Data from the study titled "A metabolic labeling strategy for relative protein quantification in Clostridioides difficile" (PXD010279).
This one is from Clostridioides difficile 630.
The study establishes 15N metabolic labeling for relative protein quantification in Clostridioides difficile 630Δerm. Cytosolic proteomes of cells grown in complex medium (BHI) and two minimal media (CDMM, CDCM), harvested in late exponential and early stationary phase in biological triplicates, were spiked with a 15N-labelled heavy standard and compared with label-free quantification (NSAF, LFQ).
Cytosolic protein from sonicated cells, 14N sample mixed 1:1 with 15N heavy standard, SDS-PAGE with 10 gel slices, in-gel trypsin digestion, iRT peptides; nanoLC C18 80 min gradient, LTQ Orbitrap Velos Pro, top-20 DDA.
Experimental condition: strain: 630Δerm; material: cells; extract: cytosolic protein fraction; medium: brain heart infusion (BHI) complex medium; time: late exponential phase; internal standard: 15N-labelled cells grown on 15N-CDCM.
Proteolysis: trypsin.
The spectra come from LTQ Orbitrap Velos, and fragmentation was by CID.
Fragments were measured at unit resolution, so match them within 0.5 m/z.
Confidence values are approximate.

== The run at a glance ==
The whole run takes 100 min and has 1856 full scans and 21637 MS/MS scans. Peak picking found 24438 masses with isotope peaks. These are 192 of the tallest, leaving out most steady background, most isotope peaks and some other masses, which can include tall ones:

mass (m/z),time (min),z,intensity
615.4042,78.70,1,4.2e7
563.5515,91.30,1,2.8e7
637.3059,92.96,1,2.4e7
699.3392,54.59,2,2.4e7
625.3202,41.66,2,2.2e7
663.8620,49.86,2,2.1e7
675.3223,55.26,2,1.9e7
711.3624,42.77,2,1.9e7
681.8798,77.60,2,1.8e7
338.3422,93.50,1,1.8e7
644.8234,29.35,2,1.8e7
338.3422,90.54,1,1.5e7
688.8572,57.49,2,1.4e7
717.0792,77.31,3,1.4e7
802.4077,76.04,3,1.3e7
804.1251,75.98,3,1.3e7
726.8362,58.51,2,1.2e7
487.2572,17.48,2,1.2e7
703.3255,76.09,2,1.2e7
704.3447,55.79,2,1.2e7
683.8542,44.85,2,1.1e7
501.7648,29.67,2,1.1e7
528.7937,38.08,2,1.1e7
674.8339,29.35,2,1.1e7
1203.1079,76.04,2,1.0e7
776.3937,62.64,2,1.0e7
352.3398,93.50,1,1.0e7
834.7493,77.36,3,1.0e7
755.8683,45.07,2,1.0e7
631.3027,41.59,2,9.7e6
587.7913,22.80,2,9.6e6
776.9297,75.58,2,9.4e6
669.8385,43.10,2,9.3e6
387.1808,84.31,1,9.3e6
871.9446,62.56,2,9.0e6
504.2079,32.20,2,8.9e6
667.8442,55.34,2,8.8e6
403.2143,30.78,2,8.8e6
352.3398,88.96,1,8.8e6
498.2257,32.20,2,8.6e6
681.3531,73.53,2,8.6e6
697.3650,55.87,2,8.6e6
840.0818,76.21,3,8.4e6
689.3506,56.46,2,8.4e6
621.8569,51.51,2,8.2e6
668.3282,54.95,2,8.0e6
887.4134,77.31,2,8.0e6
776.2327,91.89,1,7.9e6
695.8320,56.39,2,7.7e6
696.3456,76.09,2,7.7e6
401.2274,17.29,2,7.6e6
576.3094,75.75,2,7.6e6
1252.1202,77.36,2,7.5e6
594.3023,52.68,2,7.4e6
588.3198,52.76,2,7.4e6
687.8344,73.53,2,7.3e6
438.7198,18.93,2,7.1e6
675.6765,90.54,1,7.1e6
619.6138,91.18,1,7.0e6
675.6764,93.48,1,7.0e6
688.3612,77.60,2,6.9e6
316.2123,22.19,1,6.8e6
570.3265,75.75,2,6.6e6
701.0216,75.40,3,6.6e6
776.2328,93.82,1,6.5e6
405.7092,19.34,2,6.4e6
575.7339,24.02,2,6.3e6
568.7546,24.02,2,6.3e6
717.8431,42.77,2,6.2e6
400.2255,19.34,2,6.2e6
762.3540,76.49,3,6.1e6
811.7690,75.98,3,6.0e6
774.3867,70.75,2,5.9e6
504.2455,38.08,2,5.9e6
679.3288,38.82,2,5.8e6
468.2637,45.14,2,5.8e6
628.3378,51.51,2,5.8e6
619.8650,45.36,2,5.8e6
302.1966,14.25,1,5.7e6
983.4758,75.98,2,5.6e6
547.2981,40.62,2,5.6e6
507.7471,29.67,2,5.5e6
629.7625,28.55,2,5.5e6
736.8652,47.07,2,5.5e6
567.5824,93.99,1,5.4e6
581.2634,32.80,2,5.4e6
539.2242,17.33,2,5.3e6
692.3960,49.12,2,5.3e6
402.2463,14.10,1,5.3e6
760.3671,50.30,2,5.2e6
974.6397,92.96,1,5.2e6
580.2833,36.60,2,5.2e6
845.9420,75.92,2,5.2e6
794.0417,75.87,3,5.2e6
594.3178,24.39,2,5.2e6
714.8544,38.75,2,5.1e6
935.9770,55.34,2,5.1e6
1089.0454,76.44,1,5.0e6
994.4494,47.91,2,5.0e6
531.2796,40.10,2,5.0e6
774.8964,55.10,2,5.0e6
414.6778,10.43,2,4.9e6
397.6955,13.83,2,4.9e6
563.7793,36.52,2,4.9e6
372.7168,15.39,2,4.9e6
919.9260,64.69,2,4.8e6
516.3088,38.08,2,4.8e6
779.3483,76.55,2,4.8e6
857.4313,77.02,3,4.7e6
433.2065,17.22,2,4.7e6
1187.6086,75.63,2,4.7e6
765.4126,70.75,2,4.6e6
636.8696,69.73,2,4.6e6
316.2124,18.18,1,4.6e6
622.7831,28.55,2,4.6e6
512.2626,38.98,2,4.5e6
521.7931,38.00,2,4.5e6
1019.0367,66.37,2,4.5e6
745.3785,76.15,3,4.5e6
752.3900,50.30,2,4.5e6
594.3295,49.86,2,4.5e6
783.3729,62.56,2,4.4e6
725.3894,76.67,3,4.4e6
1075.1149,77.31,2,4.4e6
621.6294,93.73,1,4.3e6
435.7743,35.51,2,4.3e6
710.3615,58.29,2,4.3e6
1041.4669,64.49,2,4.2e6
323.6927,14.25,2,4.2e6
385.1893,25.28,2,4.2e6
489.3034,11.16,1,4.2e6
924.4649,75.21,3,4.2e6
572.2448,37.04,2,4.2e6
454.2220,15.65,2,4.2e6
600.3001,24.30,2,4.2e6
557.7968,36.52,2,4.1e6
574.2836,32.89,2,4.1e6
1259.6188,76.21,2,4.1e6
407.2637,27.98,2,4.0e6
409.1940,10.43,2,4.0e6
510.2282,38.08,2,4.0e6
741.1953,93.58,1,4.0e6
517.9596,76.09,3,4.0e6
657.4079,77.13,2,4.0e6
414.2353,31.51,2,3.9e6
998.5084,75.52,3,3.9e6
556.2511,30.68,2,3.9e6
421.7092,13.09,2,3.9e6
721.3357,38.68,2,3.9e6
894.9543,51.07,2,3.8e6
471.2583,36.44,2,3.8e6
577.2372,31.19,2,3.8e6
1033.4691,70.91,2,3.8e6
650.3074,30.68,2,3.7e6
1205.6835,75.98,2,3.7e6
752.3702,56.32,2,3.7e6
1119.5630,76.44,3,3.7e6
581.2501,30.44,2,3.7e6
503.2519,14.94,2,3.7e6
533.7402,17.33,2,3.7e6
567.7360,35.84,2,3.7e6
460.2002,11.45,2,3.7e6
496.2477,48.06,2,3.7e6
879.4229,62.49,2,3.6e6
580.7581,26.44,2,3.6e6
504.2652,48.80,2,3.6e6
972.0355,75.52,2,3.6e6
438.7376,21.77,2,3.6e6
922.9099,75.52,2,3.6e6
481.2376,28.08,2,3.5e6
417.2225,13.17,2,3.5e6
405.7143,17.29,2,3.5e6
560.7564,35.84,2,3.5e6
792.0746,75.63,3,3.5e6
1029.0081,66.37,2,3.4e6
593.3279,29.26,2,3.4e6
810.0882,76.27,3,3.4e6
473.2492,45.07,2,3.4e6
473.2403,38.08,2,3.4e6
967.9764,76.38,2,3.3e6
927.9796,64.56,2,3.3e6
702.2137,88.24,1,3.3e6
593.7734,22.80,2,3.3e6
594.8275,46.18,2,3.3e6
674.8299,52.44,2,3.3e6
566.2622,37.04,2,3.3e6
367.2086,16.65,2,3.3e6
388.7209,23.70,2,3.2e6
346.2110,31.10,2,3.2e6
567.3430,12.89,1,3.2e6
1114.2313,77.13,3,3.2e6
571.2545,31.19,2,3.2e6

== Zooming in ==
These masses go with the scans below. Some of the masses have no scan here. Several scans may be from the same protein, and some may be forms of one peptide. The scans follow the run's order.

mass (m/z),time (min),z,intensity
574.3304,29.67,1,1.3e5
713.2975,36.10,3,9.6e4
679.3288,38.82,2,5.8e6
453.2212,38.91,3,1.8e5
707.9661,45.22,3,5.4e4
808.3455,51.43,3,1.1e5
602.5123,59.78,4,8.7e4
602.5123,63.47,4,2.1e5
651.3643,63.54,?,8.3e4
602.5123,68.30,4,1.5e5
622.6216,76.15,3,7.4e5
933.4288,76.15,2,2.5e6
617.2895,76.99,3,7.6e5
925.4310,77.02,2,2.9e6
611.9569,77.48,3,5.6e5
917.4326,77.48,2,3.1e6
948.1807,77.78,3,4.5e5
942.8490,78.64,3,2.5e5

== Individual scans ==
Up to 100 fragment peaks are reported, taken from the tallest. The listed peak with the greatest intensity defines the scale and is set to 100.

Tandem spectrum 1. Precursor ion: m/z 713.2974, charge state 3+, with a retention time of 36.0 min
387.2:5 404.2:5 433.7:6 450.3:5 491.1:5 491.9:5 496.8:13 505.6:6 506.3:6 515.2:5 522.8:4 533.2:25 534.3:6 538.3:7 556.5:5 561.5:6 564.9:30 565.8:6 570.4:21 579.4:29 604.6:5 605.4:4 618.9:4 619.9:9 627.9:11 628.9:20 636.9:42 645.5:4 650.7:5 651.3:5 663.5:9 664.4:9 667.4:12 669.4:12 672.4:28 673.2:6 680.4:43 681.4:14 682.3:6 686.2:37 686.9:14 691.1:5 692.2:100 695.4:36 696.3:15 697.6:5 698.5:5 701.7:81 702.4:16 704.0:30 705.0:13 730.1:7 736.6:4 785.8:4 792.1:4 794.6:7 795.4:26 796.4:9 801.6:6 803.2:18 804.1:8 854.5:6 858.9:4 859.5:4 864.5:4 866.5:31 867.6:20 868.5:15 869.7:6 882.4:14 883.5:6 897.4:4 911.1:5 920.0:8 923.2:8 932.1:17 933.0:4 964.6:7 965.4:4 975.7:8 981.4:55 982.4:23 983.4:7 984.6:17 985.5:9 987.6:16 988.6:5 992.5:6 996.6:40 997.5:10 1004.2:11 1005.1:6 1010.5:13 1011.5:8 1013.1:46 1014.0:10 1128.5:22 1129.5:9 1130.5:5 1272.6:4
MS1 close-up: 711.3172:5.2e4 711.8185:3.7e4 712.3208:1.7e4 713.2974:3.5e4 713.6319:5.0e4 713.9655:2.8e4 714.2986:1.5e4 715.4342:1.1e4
Peptide call: IGETHEGASQM[+15.9949]DWM[+15.9949]EQEK (high, 99%)
Source protein: Elongation factor G (fusA, Q18CF4)
Matched peaks:
  404.2 y3
  533.2 y4
  680.4 y5
  866.5 y6
  981.4 y7
  1128.5 y8
  564.9 y8 2+
  628.9 y9 2+
  672.4 y10 2+
  920.0 y15 2+
  984.6 y16 2+
  1013.1 y17 2+
  538.3 b5
  667.4 b6
  795.4 b8
  882.4 b9
  1010.5 b10
  579.4 b11 2+
  1272.6 b12
  636.9 b12 2+
  932.1 b16 2+
  996.6 b17 2+
  387.2 y3-NH3
  619.9 y9-H2O 2+
  992.5 b10-H2O
  496.8 b10-H2O 2+
  570.4 b11-H2O 2+
  627.9 b12-H2O 2+
  987.6 b17-H2O 2+
  534.3 y4 13C
  681.4 y5 13C
  796.4 b8 13C
  867.6 y6 13C
  883.5 b9 13C
  982.4 y7 13C
  1011.5 b10 13C
  1129.5 y8 13C

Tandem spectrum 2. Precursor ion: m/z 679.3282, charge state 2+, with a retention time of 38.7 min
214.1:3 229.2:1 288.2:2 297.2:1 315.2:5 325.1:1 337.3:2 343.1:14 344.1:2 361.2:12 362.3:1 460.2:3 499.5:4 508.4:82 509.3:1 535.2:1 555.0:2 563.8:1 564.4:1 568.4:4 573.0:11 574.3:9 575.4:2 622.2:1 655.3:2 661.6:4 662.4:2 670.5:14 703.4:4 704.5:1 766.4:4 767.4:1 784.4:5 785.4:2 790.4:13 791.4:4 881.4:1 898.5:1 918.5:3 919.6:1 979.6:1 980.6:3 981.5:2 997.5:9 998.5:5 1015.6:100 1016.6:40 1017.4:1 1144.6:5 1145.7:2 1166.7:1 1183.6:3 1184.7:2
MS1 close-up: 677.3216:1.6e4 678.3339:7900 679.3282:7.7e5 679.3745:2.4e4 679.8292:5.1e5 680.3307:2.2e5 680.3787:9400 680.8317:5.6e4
Peptide call: GGVEPQSENVWR (high, 99%)
Source protein: Elongation factor G (fusA, Q18CF4)
Matched peaks:
  361.2 y2
  574.3 y4
  703.4 y5
  790.4 y6
  918.5 y7
  1015.6 y8
  508.4 y8 2+
  1144.6 y9
  573.0 y9 2+
  214.1 b3
  343.1 b4
  568.4 b6
  655.3 b7
  784.4 b8
  898.5 b9
  997.5 b10
  1183.6 b11
  766.4 b8-H2O
  980.6 b10-NH3
  315.2 a4
  670.5 parent-H2O 2+
  362.3 y2 13C
  575.4 y4 13C
  704.5 y5 13C
  785.4 b8 13C
  791.4 y6 13C
  919.6 y7 13C
  981.5 b10-NH3 13C
  1016.6 y8 13C
  1145.7 y9 13C
  1184.7 b11 13C

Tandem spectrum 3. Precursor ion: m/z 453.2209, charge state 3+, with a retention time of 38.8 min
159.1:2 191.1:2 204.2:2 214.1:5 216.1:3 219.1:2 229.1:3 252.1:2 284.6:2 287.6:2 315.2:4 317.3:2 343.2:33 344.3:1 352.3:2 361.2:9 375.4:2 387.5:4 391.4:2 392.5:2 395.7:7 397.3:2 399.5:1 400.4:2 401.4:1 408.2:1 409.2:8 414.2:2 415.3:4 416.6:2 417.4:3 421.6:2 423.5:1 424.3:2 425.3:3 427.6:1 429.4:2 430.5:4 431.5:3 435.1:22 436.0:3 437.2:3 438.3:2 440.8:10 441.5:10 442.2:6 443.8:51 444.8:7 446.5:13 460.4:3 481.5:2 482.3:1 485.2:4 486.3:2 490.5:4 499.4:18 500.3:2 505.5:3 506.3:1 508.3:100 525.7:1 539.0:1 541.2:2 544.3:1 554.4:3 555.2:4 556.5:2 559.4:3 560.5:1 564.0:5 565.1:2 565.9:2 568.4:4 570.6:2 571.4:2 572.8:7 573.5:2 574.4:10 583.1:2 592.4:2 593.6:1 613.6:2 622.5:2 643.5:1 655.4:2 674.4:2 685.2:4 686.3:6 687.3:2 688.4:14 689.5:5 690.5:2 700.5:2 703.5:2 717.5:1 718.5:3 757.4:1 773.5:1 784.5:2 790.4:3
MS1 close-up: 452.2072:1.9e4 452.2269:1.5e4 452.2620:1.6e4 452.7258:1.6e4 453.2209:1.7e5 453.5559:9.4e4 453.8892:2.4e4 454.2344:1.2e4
Same neutral mass as scan 2, in a different charge state and at about the same time. The peaks in common include that scan's b3, b4, b6, b7, y2, y4, y6 and y8 2+.
Peptide call: GGVEPQSENVWR (high, 99%)
Source protein: Elongation factor G (fusA, Q18CF4)
Matched peaks:
  361.2 y2
  460.4 y3
  574.4 y4
  790.4 y6
  395.7 y6 2+
  508.3 y8 2+
  214.1 b3
  343.2 b4
  568.4 b6
  655.4 b7
  440.8 b9-H2O 2+
  499.4 b10 2+ or y8-H2O 2+

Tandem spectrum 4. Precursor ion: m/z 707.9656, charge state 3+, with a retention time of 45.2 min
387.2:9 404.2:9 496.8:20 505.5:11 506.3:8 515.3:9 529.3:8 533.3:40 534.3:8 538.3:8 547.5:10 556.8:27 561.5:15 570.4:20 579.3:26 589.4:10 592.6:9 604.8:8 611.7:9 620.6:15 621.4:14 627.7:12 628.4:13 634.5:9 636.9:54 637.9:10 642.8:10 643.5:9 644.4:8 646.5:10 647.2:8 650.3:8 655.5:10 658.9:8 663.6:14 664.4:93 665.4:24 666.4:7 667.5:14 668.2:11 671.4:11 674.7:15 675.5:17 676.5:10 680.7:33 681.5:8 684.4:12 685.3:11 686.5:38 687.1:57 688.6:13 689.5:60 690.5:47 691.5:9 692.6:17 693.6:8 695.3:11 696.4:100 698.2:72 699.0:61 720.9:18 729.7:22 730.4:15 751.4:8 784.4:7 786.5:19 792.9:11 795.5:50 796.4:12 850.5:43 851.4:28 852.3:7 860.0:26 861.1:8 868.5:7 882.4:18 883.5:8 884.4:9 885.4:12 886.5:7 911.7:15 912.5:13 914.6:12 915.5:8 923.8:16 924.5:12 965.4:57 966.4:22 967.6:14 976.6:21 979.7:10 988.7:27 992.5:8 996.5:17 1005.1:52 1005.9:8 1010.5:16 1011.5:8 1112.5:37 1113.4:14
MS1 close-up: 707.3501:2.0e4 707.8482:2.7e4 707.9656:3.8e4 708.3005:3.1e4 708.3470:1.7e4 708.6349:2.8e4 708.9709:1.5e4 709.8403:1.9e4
Relative to scan 1, the neutral mass is about 16.00 Da lighter. The peaks in common include scan 1's b5, b9, b10, b11 2+, b12 2+, y3 and y4. Moved by the same mass, divided by the ion's charge: that scan's b17 2+ to 988.7, y5 to 664.4, y6 to 850.5, y7 to 965.4, y8 to 1112.5.
Peptide call: IGETHEGASQM[+15.9949]DWMEQEK (high, 99%)
Source protein: Elongation factor G (fusA, Q18CF4)
Matched peaks:
  404.2 y3
  533.3 y4
  664.4 y5
  850.5 y6
  965.4 y7
  1112.5 y8
  792.9 y13 2+
  976.6 y16 2+
  1005.1 y17 2+
  538.3 b5
  882.4 b9
  1010.5 b10
  579.3 b11 2+
  636.9 b12 2+
  860.0 b15 2+
  988.7 b17 2+
  387.2 y3-NH3
  515.3 y4-H2O
  992.5 b10-H2O
  795.5 b14 2+ or b8
  534.3 y4 13C
  665.4 y5 13C
  851.4 y6 13C
  883.5 b9 13C
  966.4 y7 13C
  1011.5 b10 13C
  1113.4 y8 13C

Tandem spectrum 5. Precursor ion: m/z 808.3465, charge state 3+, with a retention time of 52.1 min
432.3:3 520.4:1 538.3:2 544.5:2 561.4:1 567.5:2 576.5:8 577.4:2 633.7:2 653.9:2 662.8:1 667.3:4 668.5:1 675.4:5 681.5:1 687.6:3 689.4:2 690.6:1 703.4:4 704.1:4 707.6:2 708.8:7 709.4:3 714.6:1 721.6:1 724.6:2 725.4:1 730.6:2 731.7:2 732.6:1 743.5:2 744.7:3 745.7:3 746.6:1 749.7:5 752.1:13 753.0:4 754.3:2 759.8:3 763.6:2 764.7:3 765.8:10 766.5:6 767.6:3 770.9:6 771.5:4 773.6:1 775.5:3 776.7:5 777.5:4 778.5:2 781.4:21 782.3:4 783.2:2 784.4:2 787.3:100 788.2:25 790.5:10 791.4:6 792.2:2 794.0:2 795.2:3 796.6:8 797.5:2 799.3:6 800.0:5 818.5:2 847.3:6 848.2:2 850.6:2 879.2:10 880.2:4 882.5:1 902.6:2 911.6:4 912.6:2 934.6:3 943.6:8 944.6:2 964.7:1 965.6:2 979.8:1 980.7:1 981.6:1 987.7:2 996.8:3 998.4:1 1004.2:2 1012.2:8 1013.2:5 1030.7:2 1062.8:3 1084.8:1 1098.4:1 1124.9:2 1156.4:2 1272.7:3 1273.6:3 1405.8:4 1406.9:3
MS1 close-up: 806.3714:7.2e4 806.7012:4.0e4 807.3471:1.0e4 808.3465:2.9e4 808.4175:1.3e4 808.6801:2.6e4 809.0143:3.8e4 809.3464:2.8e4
Relative to scan 1, this peptide measures about 285.15 Da heavier. Shared peaks include that scan's b6, b8 and b12. Moved by the same mass, divided by the ion's charge: that scan's y4 to 818.5 (y6 here), y5 to 965.6 (y7 here), y9 2+ to 771.5 (y11 2+ here).
Peptide call: IGETHEGASQM[+15.9949]DWM[+15.9949]EQEKER (high, 99%)
Source protein: Elongation factor G (fusA, Q18CF4)
Matched peaks:
  432.3 y3
  818.5 y6
  965.6 y7
  771.5 y11 2+
  879.2 y14 2+
  943.6 y15 2+
  1012.2 y16 2+
  752.1 y18 3+
  667.3 b6
  795.2 b8
  1272.7 b12
  1124.9 b19 2+
  668.5 b6 13C
  1273.6 b12 13C

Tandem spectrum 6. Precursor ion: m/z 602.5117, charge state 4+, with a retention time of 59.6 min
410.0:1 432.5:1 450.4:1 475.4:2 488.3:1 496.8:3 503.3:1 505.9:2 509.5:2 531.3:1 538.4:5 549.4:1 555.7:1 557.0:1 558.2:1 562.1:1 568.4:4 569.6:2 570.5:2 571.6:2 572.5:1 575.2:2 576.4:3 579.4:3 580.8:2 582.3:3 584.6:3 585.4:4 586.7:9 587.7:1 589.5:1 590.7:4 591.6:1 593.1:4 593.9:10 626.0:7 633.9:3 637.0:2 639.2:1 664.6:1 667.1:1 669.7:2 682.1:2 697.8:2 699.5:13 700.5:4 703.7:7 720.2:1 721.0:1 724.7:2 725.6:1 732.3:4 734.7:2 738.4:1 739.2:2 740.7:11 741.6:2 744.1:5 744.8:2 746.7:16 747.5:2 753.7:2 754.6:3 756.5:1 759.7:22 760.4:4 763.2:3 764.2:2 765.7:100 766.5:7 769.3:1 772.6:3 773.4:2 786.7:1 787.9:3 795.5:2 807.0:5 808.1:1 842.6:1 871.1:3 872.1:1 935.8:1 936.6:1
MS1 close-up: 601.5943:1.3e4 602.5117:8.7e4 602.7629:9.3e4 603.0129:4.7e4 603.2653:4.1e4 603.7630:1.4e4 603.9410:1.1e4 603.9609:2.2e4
Peptide call: IGETHEGASQM[+15.9949]DWMEQEKER (medium, 70%); else IGETHEGASQMDWM[+15.9949]EQEKER (very low, 25%)
Source protein: Elongation factor G (fusA, Q18CF4)
Matched peaks (best match):
  699.5 y10 2+
  746.7 y18 3+
  765.7 y19 3+
  740.7 y18-H2O 3+ or y18-NH3 3+
  759.7 y19-H2O 3+ or y19-NH3 3+

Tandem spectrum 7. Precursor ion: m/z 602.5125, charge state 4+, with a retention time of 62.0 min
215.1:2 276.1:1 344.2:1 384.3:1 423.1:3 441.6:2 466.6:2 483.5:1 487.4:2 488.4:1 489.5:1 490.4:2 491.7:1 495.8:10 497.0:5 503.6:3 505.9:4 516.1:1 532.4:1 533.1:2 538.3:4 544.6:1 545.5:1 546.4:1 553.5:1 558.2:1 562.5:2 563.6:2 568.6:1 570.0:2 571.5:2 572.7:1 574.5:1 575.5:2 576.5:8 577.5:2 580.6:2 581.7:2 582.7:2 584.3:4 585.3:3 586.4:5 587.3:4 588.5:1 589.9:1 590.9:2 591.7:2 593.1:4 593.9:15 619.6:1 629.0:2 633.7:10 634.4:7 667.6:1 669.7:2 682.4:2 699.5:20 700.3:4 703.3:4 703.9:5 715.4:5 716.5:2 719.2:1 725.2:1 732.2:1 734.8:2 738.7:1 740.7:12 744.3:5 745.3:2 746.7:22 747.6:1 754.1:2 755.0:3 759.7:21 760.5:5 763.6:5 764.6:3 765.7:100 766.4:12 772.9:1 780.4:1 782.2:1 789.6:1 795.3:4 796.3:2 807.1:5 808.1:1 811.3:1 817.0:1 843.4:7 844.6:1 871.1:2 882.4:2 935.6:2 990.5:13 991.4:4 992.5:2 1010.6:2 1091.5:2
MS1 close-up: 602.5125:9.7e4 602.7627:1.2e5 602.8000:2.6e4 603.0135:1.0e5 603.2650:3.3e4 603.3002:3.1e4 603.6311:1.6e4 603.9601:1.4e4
Against scan 5, the neutral mass is about 16.00 Da lighter. Shifted by that mass, divided by the ion's charge: scan 5's y11 2+ to 763.6, y14 2+ to 871.1, y18 3+ to 746.7.
Peptide call: IGETHEGASQMDWM[+15.9949]EQEKER (high, 98%)
Source protein: Elongation factor G (fusA, Q18CF4)
Matched peaks:
  576.5 y8 2+
  633.7 y9 2+
  699.5 y10 2+
  763.6 y11 2+
  807.1 y12 2+
  871.1 y14 2+
  746.7 y18 3+
  765.7 y19 3+
  538.3 b5
  505.9 b10 2+
  571.5 b11 2+
  629.0 b12 2+
  740.7 y18-H2O 3+ or y18-NH3 3+
  759.7 y19-H2O 3+ or y19-NH3 3+

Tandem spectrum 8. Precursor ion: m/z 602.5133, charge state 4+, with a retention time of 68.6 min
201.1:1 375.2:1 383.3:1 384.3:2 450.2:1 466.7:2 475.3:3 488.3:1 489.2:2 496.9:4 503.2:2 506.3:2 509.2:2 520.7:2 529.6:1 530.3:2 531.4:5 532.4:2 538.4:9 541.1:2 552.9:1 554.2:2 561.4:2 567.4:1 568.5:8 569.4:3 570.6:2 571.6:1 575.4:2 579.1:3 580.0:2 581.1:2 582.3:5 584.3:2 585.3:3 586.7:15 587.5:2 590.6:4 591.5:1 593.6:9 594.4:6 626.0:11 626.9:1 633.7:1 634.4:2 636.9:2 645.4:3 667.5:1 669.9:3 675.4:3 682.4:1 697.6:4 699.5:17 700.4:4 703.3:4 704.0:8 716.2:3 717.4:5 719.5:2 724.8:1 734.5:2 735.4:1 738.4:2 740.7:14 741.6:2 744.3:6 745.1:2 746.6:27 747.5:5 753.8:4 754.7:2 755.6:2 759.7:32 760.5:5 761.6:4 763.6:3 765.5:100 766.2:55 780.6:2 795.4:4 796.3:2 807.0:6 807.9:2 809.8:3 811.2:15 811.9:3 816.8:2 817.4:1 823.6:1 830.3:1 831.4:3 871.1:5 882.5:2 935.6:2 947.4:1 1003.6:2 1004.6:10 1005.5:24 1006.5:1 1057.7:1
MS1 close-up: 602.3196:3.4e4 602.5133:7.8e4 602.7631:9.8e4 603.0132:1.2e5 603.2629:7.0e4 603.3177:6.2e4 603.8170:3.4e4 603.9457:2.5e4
The same precursor as scan 7, but 7 min later. A modification may sit on another residue here, which would move the fragments between the two sites. The peaks in common include scan 7's y10 2+, y11 2+, y12 2+, y14 2+, y18 3+ and y19 3+.
Peptide call: IGETHEGASQM[+15.9949]DWMEQEKER (fairly high, 95%)
Source protein: Elongation factor G (fusA, Q18CF4)
Matched peaks:
  561.4 y4
  568.5 y8 2+
  626.0 y9 2+
  699.5 y10 2+
  763.6 y11 2+
  807.0 y12 2+
  871.1 y14 2+
  746.6 y18 3+
  765.5 y19 3+
  538.4 b5 or y12 3+
  740.7 y18-H2O 3+ or y18-NH3 3+
  759.7 y19-H2O 3+ or y19-NH3 3+

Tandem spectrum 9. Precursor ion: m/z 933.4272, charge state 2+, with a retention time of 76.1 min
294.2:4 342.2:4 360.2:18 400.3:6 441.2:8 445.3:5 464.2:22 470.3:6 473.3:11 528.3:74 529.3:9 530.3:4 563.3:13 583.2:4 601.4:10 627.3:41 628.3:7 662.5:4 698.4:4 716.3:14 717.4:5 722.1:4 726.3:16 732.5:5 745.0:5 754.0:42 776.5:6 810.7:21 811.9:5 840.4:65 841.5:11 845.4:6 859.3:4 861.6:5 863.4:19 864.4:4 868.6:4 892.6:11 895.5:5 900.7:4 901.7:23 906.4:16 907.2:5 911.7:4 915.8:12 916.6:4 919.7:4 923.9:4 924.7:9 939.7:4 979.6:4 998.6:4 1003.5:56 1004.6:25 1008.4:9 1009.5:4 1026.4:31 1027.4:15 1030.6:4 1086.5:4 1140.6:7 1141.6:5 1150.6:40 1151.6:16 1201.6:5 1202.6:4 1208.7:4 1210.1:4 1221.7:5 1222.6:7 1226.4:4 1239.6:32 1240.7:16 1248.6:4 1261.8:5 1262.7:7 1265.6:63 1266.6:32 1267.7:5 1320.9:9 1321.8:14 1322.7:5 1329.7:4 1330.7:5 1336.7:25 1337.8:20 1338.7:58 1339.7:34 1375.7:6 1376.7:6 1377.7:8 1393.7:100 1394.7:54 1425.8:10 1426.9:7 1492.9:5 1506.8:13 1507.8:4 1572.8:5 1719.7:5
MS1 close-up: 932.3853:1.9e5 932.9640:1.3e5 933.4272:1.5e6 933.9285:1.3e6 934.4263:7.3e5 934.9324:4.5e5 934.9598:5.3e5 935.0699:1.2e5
Peptide call: MDILGADFYNVVSM[+15.9949]M[+15.9949]K (high, 99%)
Source protein: Elongation factor G (fusA, Q18CF4)
Matched peaks:
  294.2 y2
  441.2 y3
  528.3 y4
  627.3 y5
  726.3 y6
  840.4 y7
  1003.5 y8
  1150.6 y9
  1265.6 y10
  1336.7 y11
  1393.7 y12
  1506.8 y13
  754.0 y13 2+
  810.7 y14 2+
  360.2 b3
  473.3 b4
  530.3 b5
  601.4 b6
  716.3 b7
  863.4 b8
  1026.4 b9
  1140.6 b10
  1239.6 b11
  1338.7 b12
  1425.8 b13
  1572.8 b14
  1719.7 b15
  1248.6 y10-NH3
  1375.7 y12-H2O
  342.2 b3-H2O
  583.2 b6-H2O
  698.4 b7-H2O
  845.4 b8-H2O
  1008.4 b9-H2O
  1221.7 b11-H2O
  1222.6 b11-NH3
  1321.8 b12-NH3
  445.3 a4
  998.6 a9
  924.7 parent-H2O 2+
  529.3 y4 13C
  628.3 y5 13C
  717.4 b7 13C
  841.5 y7 13C
  864.4 b8 13C
  1004.6 y8 13C
  1009.5 b9-H2O 13C
  1027.4 b9 13C
  1141.6 b10 13C
  1151.6 y9 13C
  1240.7 b11 13C
  1266.6 y10 13C
  1322.7 b12-NH3 13C
  1337.8 y11 13C
  1339.7 b12 13C
  1394.7 y12 13C
  1426.9 b13 13C
  1507.8 y13 13C

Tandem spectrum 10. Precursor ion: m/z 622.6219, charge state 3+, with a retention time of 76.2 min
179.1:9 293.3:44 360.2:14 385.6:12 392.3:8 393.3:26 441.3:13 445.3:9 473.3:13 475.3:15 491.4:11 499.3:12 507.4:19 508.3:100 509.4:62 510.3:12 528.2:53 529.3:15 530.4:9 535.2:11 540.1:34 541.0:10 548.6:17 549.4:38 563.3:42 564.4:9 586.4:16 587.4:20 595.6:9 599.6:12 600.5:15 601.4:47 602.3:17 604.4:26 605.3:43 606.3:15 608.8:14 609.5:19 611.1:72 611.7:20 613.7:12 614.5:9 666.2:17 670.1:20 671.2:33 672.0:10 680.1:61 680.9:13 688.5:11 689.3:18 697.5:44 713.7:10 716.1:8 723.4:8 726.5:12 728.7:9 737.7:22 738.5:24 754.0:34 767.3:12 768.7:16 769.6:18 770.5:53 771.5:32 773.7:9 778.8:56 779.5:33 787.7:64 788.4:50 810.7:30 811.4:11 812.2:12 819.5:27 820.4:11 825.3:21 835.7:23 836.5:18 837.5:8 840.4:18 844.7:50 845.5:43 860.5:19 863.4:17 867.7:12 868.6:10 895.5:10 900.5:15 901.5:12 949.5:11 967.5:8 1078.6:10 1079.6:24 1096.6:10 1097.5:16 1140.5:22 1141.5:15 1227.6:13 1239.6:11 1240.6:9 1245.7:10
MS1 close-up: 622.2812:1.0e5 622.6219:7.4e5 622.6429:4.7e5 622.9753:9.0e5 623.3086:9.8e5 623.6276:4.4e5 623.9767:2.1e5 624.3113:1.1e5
Same neutral mass as scan 9, in a different charge state and at about the same time. The peaks in common include that scan's b10, b11, y3, y4, y6, y7, y13 2+ and y14 2+.
Peptide call: MDILGADFYNVVSM[+15.9949]M[+15.9949]K (high, 99%)
Source protein: Elongation factor G (fusA, Q18CF4)
Matched peaks:
  441.3 y3
  528.2 y4
  726.5 y6
  840.4 y7
  697.5 y12 2+
  754.0 y13 2+
  810.7 y14 2+
  360.2 b3
  473.3 b4
  601.4 b6
  863.4 b8
  1140.5 b10
  1239.6 b11
  670.1 b12 2+
  713.7 b13 2+
  860.5 b15 2+
  529.3 y4 13C
  602.3 b6 13C
  1141.5 b10 13C
  1240.6 b11 13C

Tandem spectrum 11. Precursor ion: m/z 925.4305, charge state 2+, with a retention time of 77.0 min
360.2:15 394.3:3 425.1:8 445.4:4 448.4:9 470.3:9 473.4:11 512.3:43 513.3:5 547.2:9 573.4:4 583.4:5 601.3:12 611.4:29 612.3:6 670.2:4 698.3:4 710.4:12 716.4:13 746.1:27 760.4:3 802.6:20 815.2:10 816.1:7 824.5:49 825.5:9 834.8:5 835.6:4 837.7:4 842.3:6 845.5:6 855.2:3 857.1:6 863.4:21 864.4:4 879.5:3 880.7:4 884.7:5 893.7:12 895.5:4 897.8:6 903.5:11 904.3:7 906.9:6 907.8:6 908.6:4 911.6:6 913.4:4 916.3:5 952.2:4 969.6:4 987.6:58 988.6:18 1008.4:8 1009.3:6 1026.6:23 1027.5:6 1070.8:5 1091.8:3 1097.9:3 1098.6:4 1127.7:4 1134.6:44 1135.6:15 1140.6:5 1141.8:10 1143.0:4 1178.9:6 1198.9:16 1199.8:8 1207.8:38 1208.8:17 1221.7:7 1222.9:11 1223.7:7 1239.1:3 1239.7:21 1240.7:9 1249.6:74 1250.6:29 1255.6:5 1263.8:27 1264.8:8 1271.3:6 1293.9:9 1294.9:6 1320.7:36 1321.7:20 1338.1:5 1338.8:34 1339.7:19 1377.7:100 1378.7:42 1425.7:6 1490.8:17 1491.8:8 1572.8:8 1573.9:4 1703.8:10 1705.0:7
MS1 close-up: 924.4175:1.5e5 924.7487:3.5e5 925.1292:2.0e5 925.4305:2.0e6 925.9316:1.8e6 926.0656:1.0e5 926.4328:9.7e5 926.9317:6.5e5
Compared with scan 9, this peptide measures about 15.99 Da lighter. The peaks in common include scan 9's b7, b8, b9, b10, b11, b12, b13 and b14. Shifted by that mass: scan 9's b15 to 1703.8, y3 to 425.1, y4 to 512.3, y5 to 611.4, y6 to 710.4.
Peptide call: MDILGADFYNVVSM[+15.9949]MK (medium, 75%); else MDILGADFYNVVSMM[+15.9949]K (very low, 20%)
Source protein: Elongation factor G (fusA, Q18CF4)
Matched peaks (best match):
  425.1 y3
  512.3 y4
  611.4 y5
  710.4 y6
  824.5 y7
  987.6 y8
  1134.6 y9
  1249.6 y10
  1320.7 y11
  1377.7 y12
  1490.8 y13
  746.1 y13 2+
  802.6 y14 2+
  360.2 b3
  473.4 b4
  601.3 b6
  716.4 b7
  863.4 b8
  1026.6 b9
  1140.6 b10
  1239.7 b11
  1338.8 b12
  1425.7 b13
  1572.8 b14
  1703.8 b15
  969.6 y8-H2O
  583.4 b6-H2O
  698.3 b7-H2O
  845.5 b8-H2O
  1221.7 b11-H2O
  445.4 a4
  573.4 a6
  835.6 a8
  612.3 y5 13C
  825.5 y7 13C
  864.4 b8 13C
  988.6 y8 13C
  1027.5 b9 13C
  1135.6 y9 13C
  1240.7 b11 13C
  1250.6 y10 13C
  1339.7 b12 13C
  1378.7 y12 13C
  1491.8 y13 13C
  1573.9 b14 13C
  1705.0 b15 13C

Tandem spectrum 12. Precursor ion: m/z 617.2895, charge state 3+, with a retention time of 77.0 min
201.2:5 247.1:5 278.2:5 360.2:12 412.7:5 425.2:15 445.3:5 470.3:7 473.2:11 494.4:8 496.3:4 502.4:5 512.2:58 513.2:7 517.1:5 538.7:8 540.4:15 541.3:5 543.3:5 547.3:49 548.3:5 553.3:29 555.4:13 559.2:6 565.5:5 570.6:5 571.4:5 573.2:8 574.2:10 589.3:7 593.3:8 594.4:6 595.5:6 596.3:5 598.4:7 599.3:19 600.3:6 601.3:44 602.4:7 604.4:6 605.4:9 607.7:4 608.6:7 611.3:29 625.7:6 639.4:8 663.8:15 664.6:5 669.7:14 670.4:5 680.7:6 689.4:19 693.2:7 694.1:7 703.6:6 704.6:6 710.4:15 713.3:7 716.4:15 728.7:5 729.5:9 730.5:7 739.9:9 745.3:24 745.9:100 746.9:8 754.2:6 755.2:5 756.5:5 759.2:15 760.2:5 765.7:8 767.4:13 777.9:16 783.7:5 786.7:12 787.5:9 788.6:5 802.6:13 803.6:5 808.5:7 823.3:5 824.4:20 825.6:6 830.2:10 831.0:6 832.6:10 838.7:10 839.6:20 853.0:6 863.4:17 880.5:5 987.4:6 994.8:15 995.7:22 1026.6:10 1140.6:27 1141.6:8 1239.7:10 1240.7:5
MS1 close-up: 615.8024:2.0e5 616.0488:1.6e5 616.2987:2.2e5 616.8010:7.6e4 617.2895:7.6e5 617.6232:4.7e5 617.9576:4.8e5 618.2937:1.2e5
Against scan 9, the neutral mass is about 15.99 Da lighter. Shared peaks include scan 9's b3, b4, b6, b7, b8, b9, b10 and b11. Moved by the same mass: scan 9's y2 to 278.2, y3 to 425.2, y4 to 512.2, y5 to 611.3, y6 to 710.4.
Peptide call: MDILGADFYNVVSM[+15.9949]MK (fairly high, 85%); else MDILGADFYNVVSMM[+15.9949]K (very low, 10%)
Source protein: Elongation factor G (fusA, Q18CF4)
Matched peaks (best match):
  278.2 y2
  425.2 y3
  512.2 y4
  611.3 y5
  710.4 y6
  824.4 y7
  412.7 y7 2+
  987.4 y8
  689.4 y12 2+
  745.9 y13 2+
  802.6 y14 2+
  247.1 b2
  360.2 b3
  473.2 b4
  601.3 b6
  716.4 b7
  863.4 b8
  1026.6 b9
  1140.6 b10
  1239.7 b11
  669.7 b12 2+
  713.3 b13 2+
  786.7 b14 2+
  593.3 y5-H2O
  777.9 b14-H2O 2+
  445.3 a4
  513.2 y4 13C
  602.4 b6 13C
  825.6 y7 13C
  1141.6 b10 13C
  1240.7 b11 13C

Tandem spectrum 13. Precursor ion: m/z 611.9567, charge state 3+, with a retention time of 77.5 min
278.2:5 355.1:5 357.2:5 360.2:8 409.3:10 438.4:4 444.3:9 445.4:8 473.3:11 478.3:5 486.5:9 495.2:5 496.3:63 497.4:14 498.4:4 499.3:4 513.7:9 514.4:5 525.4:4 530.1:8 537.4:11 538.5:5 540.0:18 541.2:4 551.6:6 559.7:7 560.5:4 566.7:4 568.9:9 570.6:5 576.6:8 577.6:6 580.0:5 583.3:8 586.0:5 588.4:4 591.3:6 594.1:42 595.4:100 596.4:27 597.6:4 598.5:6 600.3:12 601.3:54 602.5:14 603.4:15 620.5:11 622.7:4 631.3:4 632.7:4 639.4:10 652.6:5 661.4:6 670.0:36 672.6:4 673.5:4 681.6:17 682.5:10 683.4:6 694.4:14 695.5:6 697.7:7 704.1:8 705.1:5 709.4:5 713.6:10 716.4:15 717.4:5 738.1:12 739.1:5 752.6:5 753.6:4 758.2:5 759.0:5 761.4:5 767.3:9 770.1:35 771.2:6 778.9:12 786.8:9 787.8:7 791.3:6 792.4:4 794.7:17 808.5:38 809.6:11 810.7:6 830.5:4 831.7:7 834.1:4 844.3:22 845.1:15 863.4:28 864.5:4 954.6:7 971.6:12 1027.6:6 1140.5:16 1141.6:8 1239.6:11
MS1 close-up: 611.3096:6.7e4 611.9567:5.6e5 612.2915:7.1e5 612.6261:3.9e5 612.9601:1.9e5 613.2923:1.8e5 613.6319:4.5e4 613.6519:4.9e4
Relative to scan 12, this peptide measures about 16.00 Da lighter. Shared peaks include scan 12's b6, b7, b8, b10, b11, b12 2+, b13 2+ and y2. Shifted by that mass, divided by the ion's charge: scan 12's b14 2+ to 778.9, y3 to 409.3, y4 to 496.3, y5 to 595.4, y6 to 694.4.
Peptide call: MDILGADFYNVVSMMK (high, 99%)
Source protein: Elongation factor G (fusA, Q18CF4)
Matched peaks:
  278.2 y2
  409.3 y3
  496.3 y4
  595.4 y5
  694.4 y6
  808.5 y7
  971.6 y8
  486.5 y8 2+
  681.6 y12 2+
  738.1 y13 2+
  794.7 y14 2+
  360.2 b3
  473.3 b4
  601.3 b6
  716.4 b7
  863.4 b8
  513.7 b9 2+
  1140.5 b10
  1239.6 b11
  620.5 b11 2+
  670.0 b12 2+
  713.6 b13 2+
  778.9 b14 2+
  478.3 y4-H2O
  770.1 b14-H2O 2+
  497.4 y4 13C
  596.4 y5 13C
  695.5 y6 13C
  717.4 b7 13C
  809.6 y7 13C
  864.5 b8 13C
  1141.6 b10 13C

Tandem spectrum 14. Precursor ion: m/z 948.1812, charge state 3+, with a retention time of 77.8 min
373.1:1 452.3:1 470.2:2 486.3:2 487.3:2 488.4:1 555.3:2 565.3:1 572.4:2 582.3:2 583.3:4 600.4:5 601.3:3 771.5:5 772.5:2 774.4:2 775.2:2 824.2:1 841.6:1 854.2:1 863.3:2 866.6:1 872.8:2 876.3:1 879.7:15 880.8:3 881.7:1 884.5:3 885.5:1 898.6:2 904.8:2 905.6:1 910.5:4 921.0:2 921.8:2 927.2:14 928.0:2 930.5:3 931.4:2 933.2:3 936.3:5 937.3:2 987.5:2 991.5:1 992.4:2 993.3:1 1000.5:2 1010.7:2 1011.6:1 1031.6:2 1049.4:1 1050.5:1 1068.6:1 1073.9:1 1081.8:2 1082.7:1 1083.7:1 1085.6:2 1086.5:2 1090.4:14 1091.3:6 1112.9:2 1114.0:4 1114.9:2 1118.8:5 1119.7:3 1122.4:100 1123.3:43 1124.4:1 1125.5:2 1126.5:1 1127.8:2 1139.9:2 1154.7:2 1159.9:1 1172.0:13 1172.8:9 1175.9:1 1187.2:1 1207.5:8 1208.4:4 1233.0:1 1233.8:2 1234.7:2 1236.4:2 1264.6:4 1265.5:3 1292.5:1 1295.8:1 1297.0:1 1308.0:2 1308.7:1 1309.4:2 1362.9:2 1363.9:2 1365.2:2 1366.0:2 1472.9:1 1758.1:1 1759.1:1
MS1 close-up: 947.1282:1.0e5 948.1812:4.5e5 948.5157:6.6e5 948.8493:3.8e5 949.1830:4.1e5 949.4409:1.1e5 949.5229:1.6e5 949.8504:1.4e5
Peptide call: LNSN[+0.9840]AVPM[+15.9949]QLPIGKEDSFIGIIDLLK (medium, 65%); else LN[+0.9840]SNAVPM[+15.9949]QLPIGKEDSFIGIIDLLK (very low, 20%); else LNSNAVPM[+15.9949]Q[+0.9840]LPIGKEDSFIGIIDLLK (very low, 5%)
Source protein: Elongation factor G (fusA, Q18CF4)
Matched peaks (best match):
  771.5 y7
  884.5 y8
  1031.6 y9
  1118.8 y10
  1233.8 y11
  879.7 y16 2+
  936.3 y17 2+
  1122.4 y20 2+
  1172.0 y21 2+
  1207.5 y22 2+
  1264.6 y23 2+
  872.8 y24 3+
  600.4 b6
  1085.6 b10
  927.2 y17-H2O 2+
  582.3 b6-H2O
  772.5 y7 13C
  885.5 y8 13C
  1086.5 b10 13C
  1119.7 y10 13C
  1234.7 y11 13C

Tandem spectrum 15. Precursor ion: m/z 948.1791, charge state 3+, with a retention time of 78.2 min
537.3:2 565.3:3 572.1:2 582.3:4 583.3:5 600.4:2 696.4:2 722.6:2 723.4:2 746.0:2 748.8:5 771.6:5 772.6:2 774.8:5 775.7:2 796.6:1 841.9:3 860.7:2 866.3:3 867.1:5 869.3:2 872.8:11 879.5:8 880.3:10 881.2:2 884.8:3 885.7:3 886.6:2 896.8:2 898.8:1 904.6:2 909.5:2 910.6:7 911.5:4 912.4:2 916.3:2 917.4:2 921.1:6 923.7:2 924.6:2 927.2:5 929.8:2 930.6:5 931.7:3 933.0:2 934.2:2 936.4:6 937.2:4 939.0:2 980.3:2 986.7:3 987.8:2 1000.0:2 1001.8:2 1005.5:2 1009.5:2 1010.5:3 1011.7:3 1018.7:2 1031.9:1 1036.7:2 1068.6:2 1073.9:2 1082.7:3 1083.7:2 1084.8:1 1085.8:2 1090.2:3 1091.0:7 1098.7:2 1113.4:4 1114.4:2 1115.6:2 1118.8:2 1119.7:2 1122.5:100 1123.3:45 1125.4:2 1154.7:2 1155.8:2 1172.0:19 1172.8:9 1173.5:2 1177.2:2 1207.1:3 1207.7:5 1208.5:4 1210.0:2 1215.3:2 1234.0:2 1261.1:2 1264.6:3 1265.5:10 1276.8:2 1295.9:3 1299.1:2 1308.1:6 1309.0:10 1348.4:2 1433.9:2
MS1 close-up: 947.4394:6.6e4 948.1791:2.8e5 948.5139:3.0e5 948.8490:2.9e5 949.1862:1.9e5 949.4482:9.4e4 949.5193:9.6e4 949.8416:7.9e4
Peptide call: LNSN[+0.9840]AVPM[+15.9949]QLPIGKEDSFIGIIDLLK (medium, 65%); else LN[+0.9840]SNAVPM[+15.9949]QLPIGKEDSFIGIIDLLK (very low, 15%); else LNSNAVPM[+15.9949]Q[+0.9840]LPIGKEDSFIGIIDLLK (very low, 10%)
Source protein: Elongation factor G (fusA, Q18CF4)
Matched peaks (best match):
  771.6 y7
  746.0 y13 2+
  879.5 y16 2+
  1122.5 y20 2+
  1172.0 y21 2+
  872.8 y24 3+
  600.4 b6
  582.3 b6-H2O
  772.6 y7 13C

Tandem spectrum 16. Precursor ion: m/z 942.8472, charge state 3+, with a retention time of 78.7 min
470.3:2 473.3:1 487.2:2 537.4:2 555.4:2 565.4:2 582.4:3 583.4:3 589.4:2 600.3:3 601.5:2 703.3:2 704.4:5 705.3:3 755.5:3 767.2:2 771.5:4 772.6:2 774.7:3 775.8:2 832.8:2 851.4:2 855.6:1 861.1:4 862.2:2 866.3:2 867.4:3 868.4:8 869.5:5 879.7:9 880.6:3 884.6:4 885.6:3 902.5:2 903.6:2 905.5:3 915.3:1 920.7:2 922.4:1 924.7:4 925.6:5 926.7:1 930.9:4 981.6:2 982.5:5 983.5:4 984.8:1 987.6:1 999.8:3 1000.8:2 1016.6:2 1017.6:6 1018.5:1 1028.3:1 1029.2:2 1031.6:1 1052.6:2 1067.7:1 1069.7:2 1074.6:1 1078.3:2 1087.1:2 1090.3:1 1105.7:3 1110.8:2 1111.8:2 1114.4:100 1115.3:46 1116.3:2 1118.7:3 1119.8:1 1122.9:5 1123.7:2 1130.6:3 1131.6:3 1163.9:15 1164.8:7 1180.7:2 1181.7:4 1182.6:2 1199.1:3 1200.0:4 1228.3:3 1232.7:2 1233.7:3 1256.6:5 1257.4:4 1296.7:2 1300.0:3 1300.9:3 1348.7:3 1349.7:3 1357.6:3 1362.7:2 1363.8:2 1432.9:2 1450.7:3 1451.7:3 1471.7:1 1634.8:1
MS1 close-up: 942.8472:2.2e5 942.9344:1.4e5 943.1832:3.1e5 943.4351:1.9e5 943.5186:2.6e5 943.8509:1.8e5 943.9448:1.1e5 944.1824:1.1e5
Peptide call: LNSN[+0.9840]AVPMQLPIGKEDSFIGIIDLLK (low, 60%); else LN[+0.9840]SNAVPMQLPIGKEDSFIGIIDLLK (very low, 30%)
Source protein: Elongation factor G (fusA, Q18CF4)
Matched peaks (best match):
  771.5 y7
  884.6 y8
  1118.7 y10
  1233.7 y11
  774.7 y14 2+
  879.7 y16 2+
  1114.4 y20 2+
  1163.9 y21 2+
  600.3 b6
  582.4 b6-H2O
  772.6 y7 13C
  1119.8 y10 13C

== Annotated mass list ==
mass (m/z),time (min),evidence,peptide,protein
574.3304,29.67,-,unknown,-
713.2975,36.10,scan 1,IGETHEGASQM[+15.9949]DWM[+15.9949]EQEK,fusA
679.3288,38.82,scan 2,GGVEPQSENVWR,fusA
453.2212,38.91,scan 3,GGVEPQSENVWR,fusA
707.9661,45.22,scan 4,IGETHEGASQM[+15.9949]DWMEQEK,fusA
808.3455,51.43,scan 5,IGETHEGASQM[+15.9949]DWM[+15.9949]EQEKER,fusA
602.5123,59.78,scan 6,IGETHEGASQM[+15.9949]DWMEQEKER (site uncertain),fusA
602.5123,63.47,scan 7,IGETHEGASQMDWM[+15.9949]EQEKER,fusA
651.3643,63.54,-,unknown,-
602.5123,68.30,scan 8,IGETHEGASQM[+15.9949]DWMEQEKER,fusA
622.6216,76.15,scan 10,MDILGADFYNVVSM[+15.9949]M[+15.9949]K,fusA
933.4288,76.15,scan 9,MDILGADFYNVVSM[+15.9949]M[+15.9949]K,fusA
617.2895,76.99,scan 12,MDILGADFYNVVSM[+15.9949]MK (site uncertain),fusA
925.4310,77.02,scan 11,MDILGADFYNVVSM[+15.9949]MK (site uncertain),fusA
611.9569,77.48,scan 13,MDILGADFYNVVSMMK,fusA
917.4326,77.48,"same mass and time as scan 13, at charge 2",MDILGADFYNVVSMMK,fusA
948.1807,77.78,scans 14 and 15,LNSN[+0.9840]AVPM[+15.9949]QLPIGKEDSFIGIIDLLK (site uncertain),fusA
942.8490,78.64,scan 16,LNSN[+0.9840]AVPMQLPIGKEDSFIGIIDLLK (site uncertain),fusA

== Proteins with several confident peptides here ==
- Scans 1, 2, 3, 4, 5, 6, 7, 8, 9, 10, 11, 12, 13, 14, 15 and 16: 5 peptides of Elongation factor G (fusA, Q18CF4). These scans cover residues 40-59, 110-121, 137-152 and 155-180 of its 688 residues.